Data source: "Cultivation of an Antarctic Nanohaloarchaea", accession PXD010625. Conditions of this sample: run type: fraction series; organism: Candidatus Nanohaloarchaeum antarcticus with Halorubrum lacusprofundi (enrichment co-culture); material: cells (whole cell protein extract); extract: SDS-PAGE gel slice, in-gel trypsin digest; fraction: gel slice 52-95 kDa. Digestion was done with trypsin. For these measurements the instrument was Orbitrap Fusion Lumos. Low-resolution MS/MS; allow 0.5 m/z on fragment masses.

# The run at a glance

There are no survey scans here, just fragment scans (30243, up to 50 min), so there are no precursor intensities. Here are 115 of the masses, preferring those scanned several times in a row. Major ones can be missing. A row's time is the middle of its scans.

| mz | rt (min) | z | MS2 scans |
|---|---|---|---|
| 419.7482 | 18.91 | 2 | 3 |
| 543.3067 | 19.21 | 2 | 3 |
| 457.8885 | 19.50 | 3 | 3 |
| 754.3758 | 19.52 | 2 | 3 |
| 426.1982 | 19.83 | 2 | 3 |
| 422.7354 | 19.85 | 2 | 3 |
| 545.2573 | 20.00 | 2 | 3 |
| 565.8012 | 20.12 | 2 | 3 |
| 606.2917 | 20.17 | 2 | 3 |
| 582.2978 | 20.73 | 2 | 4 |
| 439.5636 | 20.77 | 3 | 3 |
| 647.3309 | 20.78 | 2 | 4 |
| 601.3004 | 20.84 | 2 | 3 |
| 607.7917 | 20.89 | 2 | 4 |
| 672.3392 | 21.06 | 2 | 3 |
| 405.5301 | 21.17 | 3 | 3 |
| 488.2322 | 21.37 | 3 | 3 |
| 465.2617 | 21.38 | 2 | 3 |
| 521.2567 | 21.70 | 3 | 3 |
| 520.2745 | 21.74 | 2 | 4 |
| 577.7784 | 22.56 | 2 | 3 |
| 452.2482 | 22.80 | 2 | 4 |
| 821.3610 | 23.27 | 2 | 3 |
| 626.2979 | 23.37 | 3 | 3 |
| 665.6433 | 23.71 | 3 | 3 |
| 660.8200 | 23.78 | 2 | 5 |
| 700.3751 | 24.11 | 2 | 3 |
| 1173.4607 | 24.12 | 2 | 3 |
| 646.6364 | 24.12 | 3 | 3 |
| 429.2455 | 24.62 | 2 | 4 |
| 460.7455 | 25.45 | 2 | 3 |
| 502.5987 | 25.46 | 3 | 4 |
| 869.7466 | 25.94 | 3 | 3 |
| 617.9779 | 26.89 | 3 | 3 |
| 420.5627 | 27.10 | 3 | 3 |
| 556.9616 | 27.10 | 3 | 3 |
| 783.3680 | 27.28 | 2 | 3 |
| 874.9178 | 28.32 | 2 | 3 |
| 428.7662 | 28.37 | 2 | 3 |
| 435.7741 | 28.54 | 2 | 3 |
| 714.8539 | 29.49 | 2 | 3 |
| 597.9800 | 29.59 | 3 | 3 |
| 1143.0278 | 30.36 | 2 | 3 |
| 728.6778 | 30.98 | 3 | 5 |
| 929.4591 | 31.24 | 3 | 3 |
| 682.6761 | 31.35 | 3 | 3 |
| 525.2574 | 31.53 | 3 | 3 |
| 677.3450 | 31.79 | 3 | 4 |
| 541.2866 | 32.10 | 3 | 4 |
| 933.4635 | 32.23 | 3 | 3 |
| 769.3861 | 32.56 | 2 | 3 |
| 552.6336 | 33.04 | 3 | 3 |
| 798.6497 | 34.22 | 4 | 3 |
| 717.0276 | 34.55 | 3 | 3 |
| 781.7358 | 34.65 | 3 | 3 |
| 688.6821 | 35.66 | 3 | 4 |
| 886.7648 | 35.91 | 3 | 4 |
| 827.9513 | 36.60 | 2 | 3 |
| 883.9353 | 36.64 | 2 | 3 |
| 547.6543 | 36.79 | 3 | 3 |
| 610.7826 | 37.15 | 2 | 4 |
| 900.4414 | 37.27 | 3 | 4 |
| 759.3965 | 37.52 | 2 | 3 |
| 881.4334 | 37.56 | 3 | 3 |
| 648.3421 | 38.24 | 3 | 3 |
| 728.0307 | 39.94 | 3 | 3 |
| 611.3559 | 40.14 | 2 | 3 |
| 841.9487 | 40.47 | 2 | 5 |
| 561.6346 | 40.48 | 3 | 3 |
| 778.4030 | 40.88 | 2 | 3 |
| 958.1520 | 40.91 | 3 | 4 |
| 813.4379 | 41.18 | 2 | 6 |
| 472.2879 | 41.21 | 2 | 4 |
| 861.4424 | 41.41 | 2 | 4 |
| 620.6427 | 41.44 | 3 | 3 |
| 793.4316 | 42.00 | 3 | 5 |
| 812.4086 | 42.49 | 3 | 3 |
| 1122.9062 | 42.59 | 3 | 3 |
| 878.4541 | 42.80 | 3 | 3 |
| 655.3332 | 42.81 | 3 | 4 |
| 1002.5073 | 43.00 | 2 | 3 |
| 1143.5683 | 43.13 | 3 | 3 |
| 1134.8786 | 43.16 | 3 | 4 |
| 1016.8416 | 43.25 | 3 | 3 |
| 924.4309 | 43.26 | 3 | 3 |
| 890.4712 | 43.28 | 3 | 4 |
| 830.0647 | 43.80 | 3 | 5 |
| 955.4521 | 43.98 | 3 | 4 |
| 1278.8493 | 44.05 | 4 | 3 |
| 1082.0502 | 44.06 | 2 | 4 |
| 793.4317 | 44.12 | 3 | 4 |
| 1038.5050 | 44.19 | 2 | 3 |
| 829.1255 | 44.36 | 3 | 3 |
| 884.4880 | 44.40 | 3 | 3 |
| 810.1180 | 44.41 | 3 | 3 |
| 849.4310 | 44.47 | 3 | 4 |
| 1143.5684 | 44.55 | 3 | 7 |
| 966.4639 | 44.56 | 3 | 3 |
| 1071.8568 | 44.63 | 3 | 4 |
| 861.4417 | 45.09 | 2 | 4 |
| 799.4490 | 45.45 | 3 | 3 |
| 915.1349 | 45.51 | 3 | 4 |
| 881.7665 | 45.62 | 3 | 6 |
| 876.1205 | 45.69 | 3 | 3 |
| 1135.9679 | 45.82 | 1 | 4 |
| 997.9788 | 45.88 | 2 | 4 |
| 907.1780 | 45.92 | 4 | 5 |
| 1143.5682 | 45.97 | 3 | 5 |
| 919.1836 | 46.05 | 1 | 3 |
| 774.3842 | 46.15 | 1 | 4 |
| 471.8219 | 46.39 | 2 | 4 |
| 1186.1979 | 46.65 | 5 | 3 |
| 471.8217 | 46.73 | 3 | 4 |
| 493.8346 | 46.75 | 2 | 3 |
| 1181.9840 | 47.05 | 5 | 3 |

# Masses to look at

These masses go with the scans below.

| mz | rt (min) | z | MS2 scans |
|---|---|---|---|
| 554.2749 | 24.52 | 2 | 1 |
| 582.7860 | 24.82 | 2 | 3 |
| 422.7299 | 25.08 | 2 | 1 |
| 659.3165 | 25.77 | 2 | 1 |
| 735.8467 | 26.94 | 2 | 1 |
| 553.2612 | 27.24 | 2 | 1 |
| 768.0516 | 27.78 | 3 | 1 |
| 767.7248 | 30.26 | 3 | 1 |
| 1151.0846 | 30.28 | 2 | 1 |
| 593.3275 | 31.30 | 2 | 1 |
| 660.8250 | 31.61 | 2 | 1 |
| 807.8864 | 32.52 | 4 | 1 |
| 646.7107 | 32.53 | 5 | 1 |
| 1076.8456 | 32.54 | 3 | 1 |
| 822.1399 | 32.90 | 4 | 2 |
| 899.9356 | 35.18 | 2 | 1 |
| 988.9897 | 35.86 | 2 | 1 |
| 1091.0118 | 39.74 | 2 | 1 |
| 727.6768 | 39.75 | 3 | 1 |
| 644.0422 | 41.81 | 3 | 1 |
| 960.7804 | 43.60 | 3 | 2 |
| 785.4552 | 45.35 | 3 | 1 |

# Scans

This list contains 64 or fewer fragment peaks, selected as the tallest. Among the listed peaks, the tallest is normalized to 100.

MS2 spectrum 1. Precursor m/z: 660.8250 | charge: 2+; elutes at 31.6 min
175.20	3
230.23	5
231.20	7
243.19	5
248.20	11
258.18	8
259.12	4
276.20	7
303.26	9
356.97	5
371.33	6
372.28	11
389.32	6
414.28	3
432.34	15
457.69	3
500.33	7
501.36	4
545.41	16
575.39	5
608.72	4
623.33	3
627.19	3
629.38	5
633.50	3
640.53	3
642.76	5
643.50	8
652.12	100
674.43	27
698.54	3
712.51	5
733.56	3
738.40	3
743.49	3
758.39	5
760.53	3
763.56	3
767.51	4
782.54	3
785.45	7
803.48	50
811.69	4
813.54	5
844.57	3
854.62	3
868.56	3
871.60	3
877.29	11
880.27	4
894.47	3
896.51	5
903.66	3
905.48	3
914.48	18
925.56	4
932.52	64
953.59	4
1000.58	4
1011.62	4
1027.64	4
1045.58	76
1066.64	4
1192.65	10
Peptide: QFLEEEIEGAR, probability 99%
Peak assignments:
y1	175.20
a2	248.20
b2-H2O	258.18
b2	276.20
y3	303.26
b3-H2O	371.33
b3-NH3	372.28
b3	389.32
y4-H2O	414.28
y4	432.34
b4-H2O	500.33
y5	545.41
b5-H2O	629.38
parent-H2O(2+)	652.12
y6	674.43
b6-H2O	758.39
y7-H2O	785.45
y7	803.48
y8-H2O	914.48
y8	932.52
b8-H2O	1000.58
y9-H2O	1027.64
y9	1045.58
y10	1192.65

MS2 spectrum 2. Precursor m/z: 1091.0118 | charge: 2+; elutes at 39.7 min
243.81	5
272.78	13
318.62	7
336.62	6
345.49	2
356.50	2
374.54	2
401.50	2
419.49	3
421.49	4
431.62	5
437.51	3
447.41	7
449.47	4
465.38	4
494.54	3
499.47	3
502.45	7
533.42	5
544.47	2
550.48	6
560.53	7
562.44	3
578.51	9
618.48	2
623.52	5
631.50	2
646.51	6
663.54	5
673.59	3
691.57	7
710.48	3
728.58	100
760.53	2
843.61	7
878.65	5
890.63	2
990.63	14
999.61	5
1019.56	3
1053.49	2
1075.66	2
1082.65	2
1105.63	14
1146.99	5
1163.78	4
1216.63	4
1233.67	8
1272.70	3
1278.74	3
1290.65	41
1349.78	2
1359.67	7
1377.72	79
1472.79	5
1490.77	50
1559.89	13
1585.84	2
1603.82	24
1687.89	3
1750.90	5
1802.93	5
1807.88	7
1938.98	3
Peptide: IEMGFLLSGQDFDPETEPR, probability 99%
Peak assignments:
b3-H2O	356.50
y3	401.50
y4	502.45
a5	550.48
b5-H2O	560.53
b5	578.51
y5	631.50
a6	663.54
b6-H2O	673.59
b6	691.57
y6-H2O	710.48
y6	728.58
y7	843.61
y8	990.63
y9	1105.63
a11	1163.78
y10-NH3	1216.63
y10	1233.67
y11-H2O	1272.70
y11	1290.65
y12-H2O	1359.67
y12	1377.72
y13-H2O	1472.79
y13	1490.77
y14-H2O	1585.84
y14	1603.82
y15	1750.90
y16	1807.88
y17	1938.98

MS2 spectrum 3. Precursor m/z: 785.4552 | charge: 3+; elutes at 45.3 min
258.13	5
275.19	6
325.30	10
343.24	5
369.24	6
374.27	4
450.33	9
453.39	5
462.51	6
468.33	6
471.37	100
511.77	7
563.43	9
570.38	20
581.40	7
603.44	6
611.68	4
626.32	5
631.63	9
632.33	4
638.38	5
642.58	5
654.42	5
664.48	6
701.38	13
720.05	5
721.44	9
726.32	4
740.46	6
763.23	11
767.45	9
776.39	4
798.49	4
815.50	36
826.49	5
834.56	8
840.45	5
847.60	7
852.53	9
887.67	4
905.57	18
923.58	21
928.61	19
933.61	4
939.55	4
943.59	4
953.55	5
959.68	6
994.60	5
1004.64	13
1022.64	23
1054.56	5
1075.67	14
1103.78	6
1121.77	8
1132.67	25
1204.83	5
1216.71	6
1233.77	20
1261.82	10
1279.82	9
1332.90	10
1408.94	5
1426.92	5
Peptide: GPLTVLGTLAVVTGFINMVPVQK, probability 99%
Peak assignments:
y2	275.19
b4	369.24
y3	374.27
b5-H2O	450.33
b5	468.33
y4	471.37
b11(2+)	511.77
b6-H2O	563.43
y5	570.38
b6	581.40
b14-H2O(2+)	631.63
b7	638.38
y6	701.38
b8-H2O	721.44
y7-NH3	798.49
y7	815.50
b9-H2O	834.56
b9	852.53
y17(2+)	887.67
b10-H2O	905.57
b10	923.58
y8	928.61
b19-H2O(2+)	933.61
b11-H2O	1004.64
b11	1022.64
y9	1075.67
b12-H2O	1103.78
b12	1121.77
y10	1132.67
b13-H2O	1204.83
y11-NH3	1216.71
y11	1233.77
b14-H2O	1261.82
b14	1279.82
y12	1332.90
b15-H2O	1408.94
b15	1426.92

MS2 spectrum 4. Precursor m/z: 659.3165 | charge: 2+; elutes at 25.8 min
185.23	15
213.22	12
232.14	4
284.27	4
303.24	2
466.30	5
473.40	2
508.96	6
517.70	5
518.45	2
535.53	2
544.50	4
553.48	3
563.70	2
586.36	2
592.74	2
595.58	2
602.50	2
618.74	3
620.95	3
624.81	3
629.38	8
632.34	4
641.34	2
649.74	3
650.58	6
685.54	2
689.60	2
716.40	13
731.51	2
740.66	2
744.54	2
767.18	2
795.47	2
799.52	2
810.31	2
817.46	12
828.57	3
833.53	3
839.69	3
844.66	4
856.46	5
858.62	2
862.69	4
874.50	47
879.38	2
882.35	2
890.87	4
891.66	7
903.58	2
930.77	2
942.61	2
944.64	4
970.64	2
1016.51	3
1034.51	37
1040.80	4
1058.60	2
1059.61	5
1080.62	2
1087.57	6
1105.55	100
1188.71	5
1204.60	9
Peptide: IVAC(+57.02)GTSYYAGR, probability 99%
Peak assignments:
a2	185.23
b2	213.22
y2	232.14
b3	284.27
y3	303.24
y4	466.30
y10(2+)	553.48
b6	602.50
y5	629.38
y6	716.40
y7-H2O	799.52
y7	817.46
y8-H2O	856.46
y8	874.50
y9-H2O	1016.51
y9	1034.51
y10-H2O	1087.57
y10	1105.55
y11	1204.60

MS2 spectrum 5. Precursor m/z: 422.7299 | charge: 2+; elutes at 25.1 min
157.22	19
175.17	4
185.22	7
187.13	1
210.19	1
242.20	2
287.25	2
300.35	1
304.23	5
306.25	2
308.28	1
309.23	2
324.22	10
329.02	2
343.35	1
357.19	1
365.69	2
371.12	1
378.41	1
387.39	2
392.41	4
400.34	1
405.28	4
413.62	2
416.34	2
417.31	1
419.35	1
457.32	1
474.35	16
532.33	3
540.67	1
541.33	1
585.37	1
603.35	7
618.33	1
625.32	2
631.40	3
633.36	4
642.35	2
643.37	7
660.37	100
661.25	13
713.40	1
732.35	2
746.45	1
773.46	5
Peptide: ALGEGLER, probability 99%
Peak assignments:
a2	157.22
y1	175.17
b2	185.22
y2	304.23
y4	474.35
y5	603.35
y6-NH3	643.37
y6	660.37
y6 13C	661.25
y7	773.46

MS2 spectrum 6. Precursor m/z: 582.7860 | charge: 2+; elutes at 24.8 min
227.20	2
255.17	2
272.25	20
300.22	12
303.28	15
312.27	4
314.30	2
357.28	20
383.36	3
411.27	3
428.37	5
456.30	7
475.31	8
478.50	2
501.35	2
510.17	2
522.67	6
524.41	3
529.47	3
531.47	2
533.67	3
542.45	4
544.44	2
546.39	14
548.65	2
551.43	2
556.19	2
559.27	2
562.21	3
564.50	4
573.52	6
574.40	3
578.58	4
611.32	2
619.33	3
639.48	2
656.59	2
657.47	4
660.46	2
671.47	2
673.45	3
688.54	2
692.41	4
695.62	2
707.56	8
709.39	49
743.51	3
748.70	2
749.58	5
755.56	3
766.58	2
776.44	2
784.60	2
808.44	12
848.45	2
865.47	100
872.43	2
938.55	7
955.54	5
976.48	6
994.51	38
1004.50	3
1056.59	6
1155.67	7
Peptide: (+57.02)-LEGVYAGDQR, probability 75%; alternatively LE(+57.02)GVYAGDQR, probability 5%; alternatively anything else, probability 20%
Localization is not certain.
Peak assignments (first sequence):
a2	272.25
b2	300.22
y2	303.28
b3	357.28
a4	428.37
b4	456.30
y4	475.31
y5	546.39
b5	619.33
y6-NH3	692.41
y6	709.39
y7	808.44
y8-NH3	848.45
y8	865.47
y9-H2O	976.48
y9	994.51

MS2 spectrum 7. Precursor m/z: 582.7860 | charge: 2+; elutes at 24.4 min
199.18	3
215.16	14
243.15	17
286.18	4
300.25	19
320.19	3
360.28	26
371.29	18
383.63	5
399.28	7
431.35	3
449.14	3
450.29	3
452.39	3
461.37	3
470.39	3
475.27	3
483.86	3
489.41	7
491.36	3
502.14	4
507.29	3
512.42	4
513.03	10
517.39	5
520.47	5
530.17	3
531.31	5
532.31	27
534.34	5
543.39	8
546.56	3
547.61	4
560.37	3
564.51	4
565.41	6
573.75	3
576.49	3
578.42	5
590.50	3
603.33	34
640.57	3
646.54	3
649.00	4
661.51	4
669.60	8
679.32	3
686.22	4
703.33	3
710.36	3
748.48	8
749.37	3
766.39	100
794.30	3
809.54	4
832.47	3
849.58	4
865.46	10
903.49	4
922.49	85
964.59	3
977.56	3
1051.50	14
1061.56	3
Peptide: LEGVYAGD(+57.02)QR, probability 65%; alternatively anything else, probability 35%
Peak assignments:
a2	215.16
b2	243.15
y2-NH3	286.18
b3	300.25
a4	371.29
b4	399.28
y3	475.27
y4	532.31
a5	534.34
y5	603.33
y6-H2O	748.48
y6	766.39
y7	865.46
y8	922.49
y9	1051.50

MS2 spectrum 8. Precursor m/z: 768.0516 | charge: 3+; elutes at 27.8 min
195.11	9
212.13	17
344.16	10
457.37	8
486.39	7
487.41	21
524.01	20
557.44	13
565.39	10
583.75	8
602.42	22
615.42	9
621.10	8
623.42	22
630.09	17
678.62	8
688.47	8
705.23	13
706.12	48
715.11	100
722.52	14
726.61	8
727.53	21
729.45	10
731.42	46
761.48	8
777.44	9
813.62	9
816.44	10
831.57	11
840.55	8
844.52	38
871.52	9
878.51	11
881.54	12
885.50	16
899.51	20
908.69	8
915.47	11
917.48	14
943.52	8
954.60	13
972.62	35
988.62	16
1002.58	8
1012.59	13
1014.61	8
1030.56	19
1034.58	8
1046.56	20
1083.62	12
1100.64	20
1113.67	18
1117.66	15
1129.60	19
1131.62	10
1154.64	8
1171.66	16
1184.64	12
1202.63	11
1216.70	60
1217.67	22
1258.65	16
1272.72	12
Peptide: FHTQTGGSTLTAQQIEN(+0.98)NVVR, probability 90%; alternatively FHTQTGGSTLTAQQIENN(+0.98)VVR, probability 5%
Localization is not certain.
Peak assignments (first sequence):
a4	486.39
y4	487.41
b11-H2O(2+)	557.44
y5	602.42
b5	615.42
b7	729.45
y6	731.42
b15-H2O(2+)	777.44
b8	816.44
y7	844.52
b9-H2O or b17-H2O(2+)	899.51
b17(2+)	908.69
b9	917.48
y8-H2O	954.60
y8	972.62
b10-H2O	1012.59
b10	1030.56
y9-NH3	1083.62
y9	1100.64
b11	1131.62
y10-NH3	1154.64
y10	1171.66
b12-H2O	1184.64
b12	1202.63
y11	1272.72

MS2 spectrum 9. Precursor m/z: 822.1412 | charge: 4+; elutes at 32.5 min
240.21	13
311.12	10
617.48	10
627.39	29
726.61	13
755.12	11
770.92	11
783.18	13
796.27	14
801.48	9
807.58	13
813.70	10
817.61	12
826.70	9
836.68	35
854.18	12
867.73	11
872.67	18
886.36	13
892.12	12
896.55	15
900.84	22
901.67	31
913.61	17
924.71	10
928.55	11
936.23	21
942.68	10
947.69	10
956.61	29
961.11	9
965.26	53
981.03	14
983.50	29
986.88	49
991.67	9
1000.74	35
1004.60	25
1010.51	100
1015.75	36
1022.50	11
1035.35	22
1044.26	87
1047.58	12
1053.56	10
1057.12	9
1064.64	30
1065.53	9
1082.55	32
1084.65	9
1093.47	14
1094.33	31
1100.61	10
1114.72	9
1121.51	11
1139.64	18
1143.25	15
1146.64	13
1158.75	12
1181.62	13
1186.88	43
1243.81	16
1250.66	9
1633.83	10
Peptide: EQAGYDHLSVVSAQEYENRYESIYH(+57.02)LK, probability 65%; alternatively anything else, probability 35%
Peak assignments:
b2-H2O	240.21
b3-H2O	311.12
y4	617.48
b19(3+)	726.61
y11(2+)	755.12
b7	801.48
y12(2+)	836.68
a8	886.36
y13-H2O(2+)	892.12
y13(2+)	900.84
y7-H2O	928.55
y14(2+)	965.26
b9-H2O	983.50
y24(3+)	986.88
y15-H2O(2+)	991.67
y15(2+)	1000.74
y25(3+)	1010.51
y16(2+)	1044.26
b10-H2O	1082.55
y17-H2O(2+)	1084.65
y17(2+)	1093.47
b10	1100.61
y18(2+)	1143.25
b11-H2O	1181.62
y19(2+)	1186.88

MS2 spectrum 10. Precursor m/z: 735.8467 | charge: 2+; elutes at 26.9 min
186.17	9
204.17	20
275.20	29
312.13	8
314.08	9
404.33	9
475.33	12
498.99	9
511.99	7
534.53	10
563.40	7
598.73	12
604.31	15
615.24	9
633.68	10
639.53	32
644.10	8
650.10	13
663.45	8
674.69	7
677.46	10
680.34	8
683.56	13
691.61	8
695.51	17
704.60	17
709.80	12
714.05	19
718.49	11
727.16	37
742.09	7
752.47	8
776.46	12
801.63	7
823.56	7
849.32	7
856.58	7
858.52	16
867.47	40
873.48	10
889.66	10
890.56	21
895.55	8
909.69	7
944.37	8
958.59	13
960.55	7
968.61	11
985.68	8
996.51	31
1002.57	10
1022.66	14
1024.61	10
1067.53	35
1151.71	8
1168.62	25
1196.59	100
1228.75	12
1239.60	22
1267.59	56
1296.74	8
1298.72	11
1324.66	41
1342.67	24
Peptide: TAFERFDEAEAGK, probability 99%
Peak assignments:
y2-H2O	186.17
y2	204.17
y3	275.20
y4	404.33
y5	475.33
b8(2+)	498.99
y9(2+)	511.99
b9(2+)	534.53
y6	604.31
y11(2+)	650.10
parent-H2O(2+)	727.16
b6	752.47
b7	867.47
b8	996.51
y9	1022.66
b9	1067.53
y10	1151.71
a10	1168.62
b10	1196.59
a11	1239.60
b11	1267.59
a12	1296.74
y11	1298.72
b12	1324.66

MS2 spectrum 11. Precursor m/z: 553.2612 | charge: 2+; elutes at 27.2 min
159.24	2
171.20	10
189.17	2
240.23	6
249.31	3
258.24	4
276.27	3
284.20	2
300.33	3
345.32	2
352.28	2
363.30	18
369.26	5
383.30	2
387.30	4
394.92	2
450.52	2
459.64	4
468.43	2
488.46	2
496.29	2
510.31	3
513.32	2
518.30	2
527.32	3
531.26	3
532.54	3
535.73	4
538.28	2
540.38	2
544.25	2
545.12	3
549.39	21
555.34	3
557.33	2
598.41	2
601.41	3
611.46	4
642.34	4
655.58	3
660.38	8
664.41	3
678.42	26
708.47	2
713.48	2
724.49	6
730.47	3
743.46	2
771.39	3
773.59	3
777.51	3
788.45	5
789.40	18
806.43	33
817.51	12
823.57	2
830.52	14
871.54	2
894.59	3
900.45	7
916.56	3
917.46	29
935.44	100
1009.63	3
Peptide: GIEQEWSEK, probability 99%
Peak assignments:
b2	171.20
y2-H2O	258.24
y2	276.27
b3	300.33
y3	363.30
y7(2+)	468.43
y4-H2O	531.26
y4	549.39
b5	557.33
y5-H2O	660.38
y5	678.42
b6	743.46
y6-H2O	788.45
y6-NH3	789.40
y6	806.43
b7	830.52
y7-H2O	917.46
y7	935.44

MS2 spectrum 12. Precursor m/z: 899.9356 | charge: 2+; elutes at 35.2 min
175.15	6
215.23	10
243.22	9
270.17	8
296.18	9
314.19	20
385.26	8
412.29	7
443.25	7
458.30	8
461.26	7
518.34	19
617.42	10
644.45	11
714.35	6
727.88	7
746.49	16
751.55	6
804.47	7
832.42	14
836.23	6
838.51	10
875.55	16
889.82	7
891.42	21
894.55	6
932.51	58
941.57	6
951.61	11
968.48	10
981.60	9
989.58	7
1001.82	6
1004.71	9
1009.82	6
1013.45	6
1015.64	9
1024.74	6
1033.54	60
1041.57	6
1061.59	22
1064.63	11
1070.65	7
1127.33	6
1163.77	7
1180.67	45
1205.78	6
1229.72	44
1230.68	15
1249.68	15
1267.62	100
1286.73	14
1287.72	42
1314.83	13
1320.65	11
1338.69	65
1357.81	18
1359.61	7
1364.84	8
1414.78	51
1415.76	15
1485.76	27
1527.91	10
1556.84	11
Peptide: ELAFASFTGEEVGGTGAR, probability 99%
Peak assignments:
y1	175.15
a2	215.23
b2	243.22
b3-H2O	296.18
b3	314.19
y6	518.34
y7	617.42
y8	746.49
y9	875.55
y10	932.51
y11-H2O	1015.64
y11	1033.54
y12	1180.67
y13-H2O	1249.68
y13	1267.62
b13-H2O or y14-H2O	1320.65
y14	1338.69
y15	1485.76
y16	1556.84

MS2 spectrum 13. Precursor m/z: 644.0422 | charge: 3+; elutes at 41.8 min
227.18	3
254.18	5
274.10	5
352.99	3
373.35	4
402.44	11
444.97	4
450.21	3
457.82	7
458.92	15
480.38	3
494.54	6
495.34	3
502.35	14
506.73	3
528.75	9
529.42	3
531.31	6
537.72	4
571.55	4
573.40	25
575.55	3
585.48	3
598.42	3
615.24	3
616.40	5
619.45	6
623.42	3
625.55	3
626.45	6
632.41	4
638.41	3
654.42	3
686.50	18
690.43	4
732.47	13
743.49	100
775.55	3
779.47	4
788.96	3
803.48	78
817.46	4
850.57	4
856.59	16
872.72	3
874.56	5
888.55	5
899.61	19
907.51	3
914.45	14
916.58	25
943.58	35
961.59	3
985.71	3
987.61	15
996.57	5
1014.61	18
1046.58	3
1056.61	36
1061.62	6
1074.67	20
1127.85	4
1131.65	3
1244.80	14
Peptide: LRADYLAIASLGLAEVVR, probability 99%
Peak assignments:
y3	373.35
b7(2+)	402.44
b8(2+)	458.92
b9(2+)	494.54
y4	502.35
b10-H2O(2+)	528.75
y5	573.40
b5	619.45
y6	686.50
b6	732.47
y7	743.49
b15(2+)	779.47
b7	803.48
y8	856.59
a8	888.55
b8-NH3	899.61
b8	916.58
y9	943.58
b9	987.61
y10	1014.61
b10-H2O	1056.61
b10	1074.67
y11	1127.85
b12	1244.80

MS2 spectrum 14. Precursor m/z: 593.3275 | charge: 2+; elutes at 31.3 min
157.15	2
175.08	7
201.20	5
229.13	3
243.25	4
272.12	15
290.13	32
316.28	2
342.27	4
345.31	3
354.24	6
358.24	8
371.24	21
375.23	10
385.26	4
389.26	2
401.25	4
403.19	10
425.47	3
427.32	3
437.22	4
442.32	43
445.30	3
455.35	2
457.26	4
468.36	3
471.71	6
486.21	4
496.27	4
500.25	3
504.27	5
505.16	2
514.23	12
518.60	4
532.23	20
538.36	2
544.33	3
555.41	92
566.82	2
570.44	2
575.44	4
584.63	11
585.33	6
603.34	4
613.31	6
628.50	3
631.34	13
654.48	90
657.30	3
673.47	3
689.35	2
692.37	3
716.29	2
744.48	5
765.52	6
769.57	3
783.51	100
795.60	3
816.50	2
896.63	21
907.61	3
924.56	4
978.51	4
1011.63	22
Peptide: SSDLEVIAPVR, probability 99%
Peak assignments:
b3-H2O	272.12
b3	290.13
y3-NH3	354.24
y3	371.24
a4	375.23
b4-H2O	385.26
b4	403.19
y4	442.32
a5	504.27
b5-H2O	514.23
b5	532.23
y5-NH3	538.36
y5	555.41
parent-H2O(2+)	584.63
a6	603.34
b6-H2O	613.31
b6	631.34
y6	654.48
b7	744.48
y7-H2O	765.52
y7	783.51
y8	896.63
y9	1011.63

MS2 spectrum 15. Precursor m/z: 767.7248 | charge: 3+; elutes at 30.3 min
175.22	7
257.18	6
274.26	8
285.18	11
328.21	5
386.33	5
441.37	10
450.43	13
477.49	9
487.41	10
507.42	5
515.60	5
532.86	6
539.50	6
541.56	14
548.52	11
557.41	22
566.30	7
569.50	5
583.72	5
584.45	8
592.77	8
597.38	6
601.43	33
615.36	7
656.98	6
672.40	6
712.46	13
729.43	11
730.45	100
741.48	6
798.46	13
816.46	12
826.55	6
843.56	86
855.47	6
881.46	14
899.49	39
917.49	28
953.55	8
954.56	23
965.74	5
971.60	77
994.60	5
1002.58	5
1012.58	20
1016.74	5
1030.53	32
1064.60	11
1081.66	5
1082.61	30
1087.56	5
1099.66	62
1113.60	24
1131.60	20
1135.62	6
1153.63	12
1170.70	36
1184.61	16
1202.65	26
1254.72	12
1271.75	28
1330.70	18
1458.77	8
Relative to scan 8, this peptide measures about 0.98 Da lighter. Recurring here: that scan's b5, b7, b8, b9, b10, b11, b12 and y4.
Peptide: FHTQTGGSTLTAQQIENNVVR, probability 99%
Peak assignments:
y1	175.22
y2	274.26
b2	285.18
b3	386.33
y4	487.41
b11-H2O(2+)	557.41
b11(2+)	566.30
y5-NH3	584.45
b12-H2O(2+)	592.77
b5-H2O	597.38
y5	601.43
b5	615.36
b13-H2O(2+)	656.98
b6	672.40
y6-H2O or b7-NH3	712.46
b7	729.43
y6	730.45
b8-H2O	798.46
b8	816.46
y7-NH3	826.55
y7	843.56
b9	917.49
y8-H2O	953.55
y8-NH3	954.56
y8	971.60
b10-H2O	1012.58
b10	1030.53
y9-H2O	1081.66
y9-NH3	1082.61
y9	1099.66
b11-H2O	1113.60
b11	1131.60
y10-NH3	1153.63
y10	1170.70
b12-H2O	1184.61
b12	1202.65
y11-NH3	1254.72
y11	1271.75
b13	1330.70
b14	1458.77

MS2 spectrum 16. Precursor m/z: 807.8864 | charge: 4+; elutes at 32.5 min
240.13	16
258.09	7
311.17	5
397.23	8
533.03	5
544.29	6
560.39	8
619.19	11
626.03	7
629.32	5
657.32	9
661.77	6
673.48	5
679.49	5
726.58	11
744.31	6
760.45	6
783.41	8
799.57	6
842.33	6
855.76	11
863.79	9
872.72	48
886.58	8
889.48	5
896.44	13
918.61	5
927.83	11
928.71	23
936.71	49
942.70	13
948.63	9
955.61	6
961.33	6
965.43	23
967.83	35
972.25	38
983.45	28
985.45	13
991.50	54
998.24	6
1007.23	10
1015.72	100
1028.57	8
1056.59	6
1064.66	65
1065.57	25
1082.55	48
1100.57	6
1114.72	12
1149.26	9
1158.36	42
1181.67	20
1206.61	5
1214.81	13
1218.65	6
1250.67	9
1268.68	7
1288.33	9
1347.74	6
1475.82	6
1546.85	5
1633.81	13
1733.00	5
Peptide: EQAGYDHLSVVSAQEYENRYESIYHLK, probability 99%
Peak assignments:
b2-H2O	240.13
b2	258.09
b3-H2O	311.17
y3	397.23
y4	560.39
y10(2+)	661.77
y5	673.48
b13(2+)	679.49
y11(2+) or b19(3+)	726.58
y6	760.45
b7-H2O	783.41
y21(3+)	855.76
y13-H2O(2+) or y13-NH3(2+)	863.79
y13(2+)	872.72
b8-H2O	896.44
y14-H2O(2+) or y14-NH3(2+)	927.83
y14(2+)	936.71
y23-H2O(3+)	942.70
y23(3+)	948.63
y24(3+)	967.83
y15(2+)	972.25
b9-H2O	983.45
y25(3+)	991.50
y16(2+)	1015.72
y17(2+)	1064.66
b10-H2O	1082.55
b10	1100.57
y18(2+)	1114.72
y19-H2O(2+)	1149.26
y19(2+)	1158.36
b11-H2O	1181.67
y20(2+)	1214.81
b12-H2O	1268.68

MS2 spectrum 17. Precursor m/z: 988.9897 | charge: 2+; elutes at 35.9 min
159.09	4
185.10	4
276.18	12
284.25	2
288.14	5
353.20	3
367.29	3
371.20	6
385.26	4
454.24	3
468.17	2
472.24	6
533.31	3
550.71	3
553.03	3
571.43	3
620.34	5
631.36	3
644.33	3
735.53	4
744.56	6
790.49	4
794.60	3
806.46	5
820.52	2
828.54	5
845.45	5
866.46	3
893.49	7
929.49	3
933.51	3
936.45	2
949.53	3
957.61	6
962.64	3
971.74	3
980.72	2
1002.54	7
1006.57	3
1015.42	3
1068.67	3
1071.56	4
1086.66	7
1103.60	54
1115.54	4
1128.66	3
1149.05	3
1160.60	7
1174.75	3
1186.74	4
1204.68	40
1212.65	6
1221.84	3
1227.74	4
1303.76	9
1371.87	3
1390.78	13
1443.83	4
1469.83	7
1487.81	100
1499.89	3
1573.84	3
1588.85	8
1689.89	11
Peptide: WTTTPSVTPLSWSAADTR, probability 99%
Peak assignments:
y2	276.18
b2	288.14
b3-H2O	371.20
b4-H2O	472.24
y5	533.31
y6	620.34
y14(2+)	744.56
y7	806.46
y16(2+)	845.45
y8	893.49
y9	1006.57
y10-NH3	1086.66
y10	1103.60
y11-H2O	1186.74
y11	1204.68
y12	1303.76
y13	1390.78
y14-H2O	1469.83
y14	1487.81
y15	1588.85
y16	1689.89

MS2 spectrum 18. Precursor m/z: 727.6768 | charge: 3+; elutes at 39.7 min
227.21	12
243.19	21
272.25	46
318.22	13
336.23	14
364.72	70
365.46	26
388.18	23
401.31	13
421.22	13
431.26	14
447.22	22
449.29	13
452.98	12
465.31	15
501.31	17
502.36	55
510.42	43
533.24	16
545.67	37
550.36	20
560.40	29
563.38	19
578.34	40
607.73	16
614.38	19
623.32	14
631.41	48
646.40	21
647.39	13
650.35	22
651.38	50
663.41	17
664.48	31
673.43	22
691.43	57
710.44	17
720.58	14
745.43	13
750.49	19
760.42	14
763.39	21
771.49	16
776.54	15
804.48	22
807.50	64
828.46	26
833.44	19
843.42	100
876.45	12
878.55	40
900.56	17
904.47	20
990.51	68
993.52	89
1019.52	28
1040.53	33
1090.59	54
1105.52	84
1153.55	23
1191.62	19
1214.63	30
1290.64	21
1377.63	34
The same neutral mass as scan 2, in a different charge state and at about the same time. Shared peaks include scan 2's y3, y4, y5, y7, y8, y9, y11 and y12.
Peptide: IEMGFLLSGQDFDPETEPR, probability 99%
Peak assignments:
b2	243.19
y2	272.25
y6(2+)	364.72
y3	401.31
b4	431.26
y4	502.36
a5	550.36
b5-H2O	560.40
b5	578.34
y5-NH3	614.38
y5	631.41
a6	663.41
b6-H2O	673.43
b6	691.43
y6-H2O	710.44
b7	804.48
y7	843.42
y16(2+)	904.47
y8	990.51
y9	1105.52
b11	1191.62
y11	1290.64
y12	1377.63

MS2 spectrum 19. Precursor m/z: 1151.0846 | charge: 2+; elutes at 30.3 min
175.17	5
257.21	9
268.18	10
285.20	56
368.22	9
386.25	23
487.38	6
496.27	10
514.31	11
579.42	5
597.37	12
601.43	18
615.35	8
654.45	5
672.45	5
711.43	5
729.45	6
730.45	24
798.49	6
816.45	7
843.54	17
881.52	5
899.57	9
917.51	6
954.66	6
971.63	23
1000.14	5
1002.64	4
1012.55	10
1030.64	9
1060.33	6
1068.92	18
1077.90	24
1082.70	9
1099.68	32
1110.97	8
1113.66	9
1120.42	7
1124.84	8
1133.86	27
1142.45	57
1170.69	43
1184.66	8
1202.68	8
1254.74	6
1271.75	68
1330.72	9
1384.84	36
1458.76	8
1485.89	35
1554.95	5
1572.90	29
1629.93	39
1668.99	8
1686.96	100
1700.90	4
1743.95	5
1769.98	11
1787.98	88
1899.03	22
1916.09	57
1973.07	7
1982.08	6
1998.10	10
Same neutral mass as scan 15, at another charge and at about the same time. The peaks in common include that scan's y4, y5, y6, y7, y8, y9, y10 and y11.
Peptide: FHTQTGGSTLTAQQIENNVVR, probability 99%
Peak assignments:
y1	175.17
a2	257.21
b2-NH3	268.18
b2	285.20
b3-H2O	368.22
b3	386.25
y4	487.38
b4-H2O	496.27
b4	514.31
b5-H2O	597.37
y5	601.43
b5	615.35
b6-H2O	654.45
b6	672.45
b7-H2O	711.43
b7	729.45
y6	730.45
b8-H2O	798.49
b8	816.45
y7	843.54
b9-H2O	899.57
b9	917.51
y8-NH3	954.66
y8	971.63
y19-H2O(2+)	1000.14
a10	1002.64
b10-H2O	1012.55
b10	1030.64
y20(2+)	1077.90
y9-NH3	1082.70
y9	1099.68
b11-H2O	1113.66
parent-H2O(2+)	1142.45
y10	1170.69
b12-H2O	1184.66
b12	1202.68
y11-NH3	1254.74
y11	1271.75
b13	1330.72
y12	1384.84
b14	1458.76
y13	1485.89
y14	1572.90
y15	1629.93
y16-H2O	1668.99
y16	1686.96
b16	1700.90
y17-H2O	1769.98
y17	1787.98
y18-NH3	1899.03
y18	1916.09

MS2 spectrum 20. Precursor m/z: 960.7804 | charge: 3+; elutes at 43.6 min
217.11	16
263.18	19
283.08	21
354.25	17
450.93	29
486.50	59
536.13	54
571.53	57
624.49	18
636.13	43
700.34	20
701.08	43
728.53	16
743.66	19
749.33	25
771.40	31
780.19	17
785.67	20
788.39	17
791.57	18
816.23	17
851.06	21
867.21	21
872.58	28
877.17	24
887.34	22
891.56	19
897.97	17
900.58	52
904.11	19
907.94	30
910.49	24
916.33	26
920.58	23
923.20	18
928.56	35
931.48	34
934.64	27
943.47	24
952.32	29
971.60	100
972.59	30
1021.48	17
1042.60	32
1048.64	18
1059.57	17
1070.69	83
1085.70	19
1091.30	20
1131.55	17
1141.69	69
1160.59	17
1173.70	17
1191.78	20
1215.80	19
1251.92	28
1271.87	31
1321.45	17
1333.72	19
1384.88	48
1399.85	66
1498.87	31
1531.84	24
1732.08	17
Peptide: RVILAAFEAVAEEVAAADESDETETDE, probability 90%
Peak assignments:
y2	263.18
b8(2+)	450.93
b9(2+)	486.50
b10(2+)	536.13
b11(2+)	571.53
b6	624.49
b12(2+)	636.13
b13(2+)	700.34
b7	771.40
b15(2+)	785.67
a8	872.58
b8	900.58
b9	971.60
b9 13C	972.59
b10	1070.69
b11	1141.69
b13	1399.85
b14	1498.87

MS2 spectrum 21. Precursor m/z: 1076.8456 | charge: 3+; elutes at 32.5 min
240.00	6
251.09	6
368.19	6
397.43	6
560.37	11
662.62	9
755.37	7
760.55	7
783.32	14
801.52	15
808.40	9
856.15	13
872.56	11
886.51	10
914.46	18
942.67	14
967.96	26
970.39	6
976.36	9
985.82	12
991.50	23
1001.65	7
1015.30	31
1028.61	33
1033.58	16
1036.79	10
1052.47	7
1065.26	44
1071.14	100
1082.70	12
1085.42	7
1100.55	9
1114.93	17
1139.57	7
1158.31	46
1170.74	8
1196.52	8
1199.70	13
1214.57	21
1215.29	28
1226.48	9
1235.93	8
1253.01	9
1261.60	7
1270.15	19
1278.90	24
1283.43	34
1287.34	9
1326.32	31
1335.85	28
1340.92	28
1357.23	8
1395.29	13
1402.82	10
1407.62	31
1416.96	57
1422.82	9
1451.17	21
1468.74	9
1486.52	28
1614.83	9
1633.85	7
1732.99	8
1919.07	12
Same neutral mass as scan 16, at another charge and at about the same time. Shared peaks include that scan's y6, y13(2+), y16(2+), y18(2+), y19(2+), y20(2+), y21(3+) and y25(3+).
Peptide: EQAGYDHLSVVSAQEYENRYESIYHLK, probability 99%
Peak assignments:
b2-H2O	240.00
b4-H2O	368.19
y3	397.43
y4	560.37
y6	760.55
b7-H2O	783.32
b7	801.52
y21(3+)	856.15
y13(2+)	872.56
b8	914.46
y25(3+)	991.50
b9	1001.65
y16(2+)	1015.30
b26(3+)	1028.61
y8	1052.47
y17(2+)	1065.26
parent-H2O(3+)	1071.14
b10	1100.55
y18(2+)	1114.93
y19(2+)	1158.31
b20(2+)	1170.74
b11	1199.70
y20(2+)	1214.57
b21-H2O(2+) or b21-NH3(2+)	1226.48
b22(2+)	1278.90
y21(2+)	1283.43
b23-H2O(2+)	1326.32
y22(2+)	1340.92
b24-H2O(2+)	1407.62
b24(2+)	1416.96
y24(2+)	1451.17
y25(2+)	1486.52
y12 or b15	1614.83

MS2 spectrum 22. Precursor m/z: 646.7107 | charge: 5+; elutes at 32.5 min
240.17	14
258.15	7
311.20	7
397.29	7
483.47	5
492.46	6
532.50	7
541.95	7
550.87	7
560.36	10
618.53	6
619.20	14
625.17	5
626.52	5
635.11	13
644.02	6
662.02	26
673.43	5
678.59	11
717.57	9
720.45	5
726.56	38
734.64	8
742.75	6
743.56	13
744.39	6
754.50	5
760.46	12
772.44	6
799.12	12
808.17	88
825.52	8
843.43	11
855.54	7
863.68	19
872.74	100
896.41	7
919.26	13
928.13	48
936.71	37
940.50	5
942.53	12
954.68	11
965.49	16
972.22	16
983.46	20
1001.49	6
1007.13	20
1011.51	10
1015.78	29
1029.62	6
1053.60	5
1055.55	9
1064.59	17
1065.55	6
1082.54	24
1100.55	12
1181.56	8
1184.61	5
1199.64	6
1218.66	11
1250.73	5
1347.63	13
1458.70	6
Peptide: EQAGYDHLSVVSAQEYENRYESIYHLK at M+1, probability 95%
Peak assignments:
b2-H2O	240.17
b2	258.15
b3-H2O	311.20
y3	397.29
b10(2+)	550.87
y4	560.36
b12(2+)	644.02
y10(2+)	662.02
y5	673.43
b19(3+) or y11(2+)	726.56
b14-H2O(2+)	734.64
b14(2+) or y18(3+)	743.56
y6	760.46
y19(3+)	772.44
b15(2+) or y12(2+)	808.17
y13-H2O(2+)	863.68
y13(2+)	872.74
b8-H2O	896.41
y14(2+)	936.71
y15(2+)	972.22
b9-H2O	983.46
b9	1001.49
y16(2+)	1015.78
b10-H2O	1082.54
b10	1100.55
b11-H2O	1181.56
b11	1199.64

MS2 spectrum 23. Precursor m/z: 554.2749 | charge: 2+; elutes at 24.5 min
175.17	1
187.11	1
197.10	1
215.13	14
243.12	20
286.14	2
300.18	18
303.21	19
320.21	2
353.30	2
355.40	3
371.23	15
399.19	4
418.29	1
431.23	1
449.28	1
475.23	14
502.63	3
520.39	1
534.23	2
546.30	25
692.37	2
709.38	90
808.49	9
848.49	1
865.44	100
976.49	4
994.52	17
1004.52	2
Peptide: LEGVYAGDQR, probability 99%
Peak assignments:
y1	175.17
a2	215.13
b2	243.12
y2-NH3	286.14
b3	300.18
y2	303.21
y6(2+)	355.40
a4	371.23
b4	399.19
y3	418.29
y4	475.23
y5	546.30
y6	709.38
y7	808.49
y8	865.44
y9-H2O	976.49
y9	994.52

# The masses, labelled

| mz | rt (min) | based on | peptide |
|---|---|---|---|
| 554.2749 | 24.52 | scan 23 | LEGVYAGDQR |
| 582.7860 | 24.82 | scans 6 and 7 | (+57.02)-LEGVYAGDQR (uncertain) |
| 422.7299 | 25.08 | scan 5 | ALGEGLER |
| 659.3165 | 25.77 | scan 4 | IVAC(+57.02)GTSYYAGR |
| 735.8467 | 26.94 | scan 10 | TAFERFDEAEAGK |
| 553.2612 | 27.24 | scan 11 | GIEQEWSEK |
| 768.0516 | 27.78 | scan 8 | FHTQTGGSTLTAQQIEN(+0.98)NVVR (site uncertain) |
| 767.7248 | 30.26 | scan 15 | FHTQTGGSTLTAQQIENNVVR |
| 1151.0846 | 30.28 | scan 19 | FHTQTGGSTLTAQQIENNVVR |
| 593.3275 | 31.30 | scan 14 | SSDLEVIAPVR |
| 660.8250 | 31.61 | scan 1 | QFLEEEIEGAR |
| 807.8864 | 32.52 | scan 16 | EQAGYDHLSVVSAQEYENRYESIYHLK |
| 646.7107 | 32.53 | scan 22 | EQAGYDHLSVVSAQEYENRYESIYHLK at M+1 |
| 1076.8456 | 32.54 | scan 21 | EQAGYDHLSVVSAQEYENRYESIYHLK |
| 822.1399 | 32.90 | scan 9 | EQAGYDHLSVVSAQEYENRYESIYH(+57.02)LK (uncertain) |
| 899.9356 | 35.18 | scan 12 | ELAFASFTGEEVGGTGAR |
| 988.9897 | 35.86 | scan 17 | WTTTPSVTPLSWSAADTR |
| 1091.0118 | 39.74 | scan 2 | IEMGFLLSGQDFDPETEPR |
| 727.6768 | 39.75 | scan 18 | IEMGFLLSGQDFDPETEPR |
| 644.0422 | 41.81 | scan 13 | LRADYLAIASLGLAEVVR |
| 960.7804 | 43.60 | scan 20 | RVILAAFEAVAEEVAAADESDETETDE |
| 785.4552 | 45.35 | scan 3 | GPLTVLGTLAVVTGFINMVPVQK |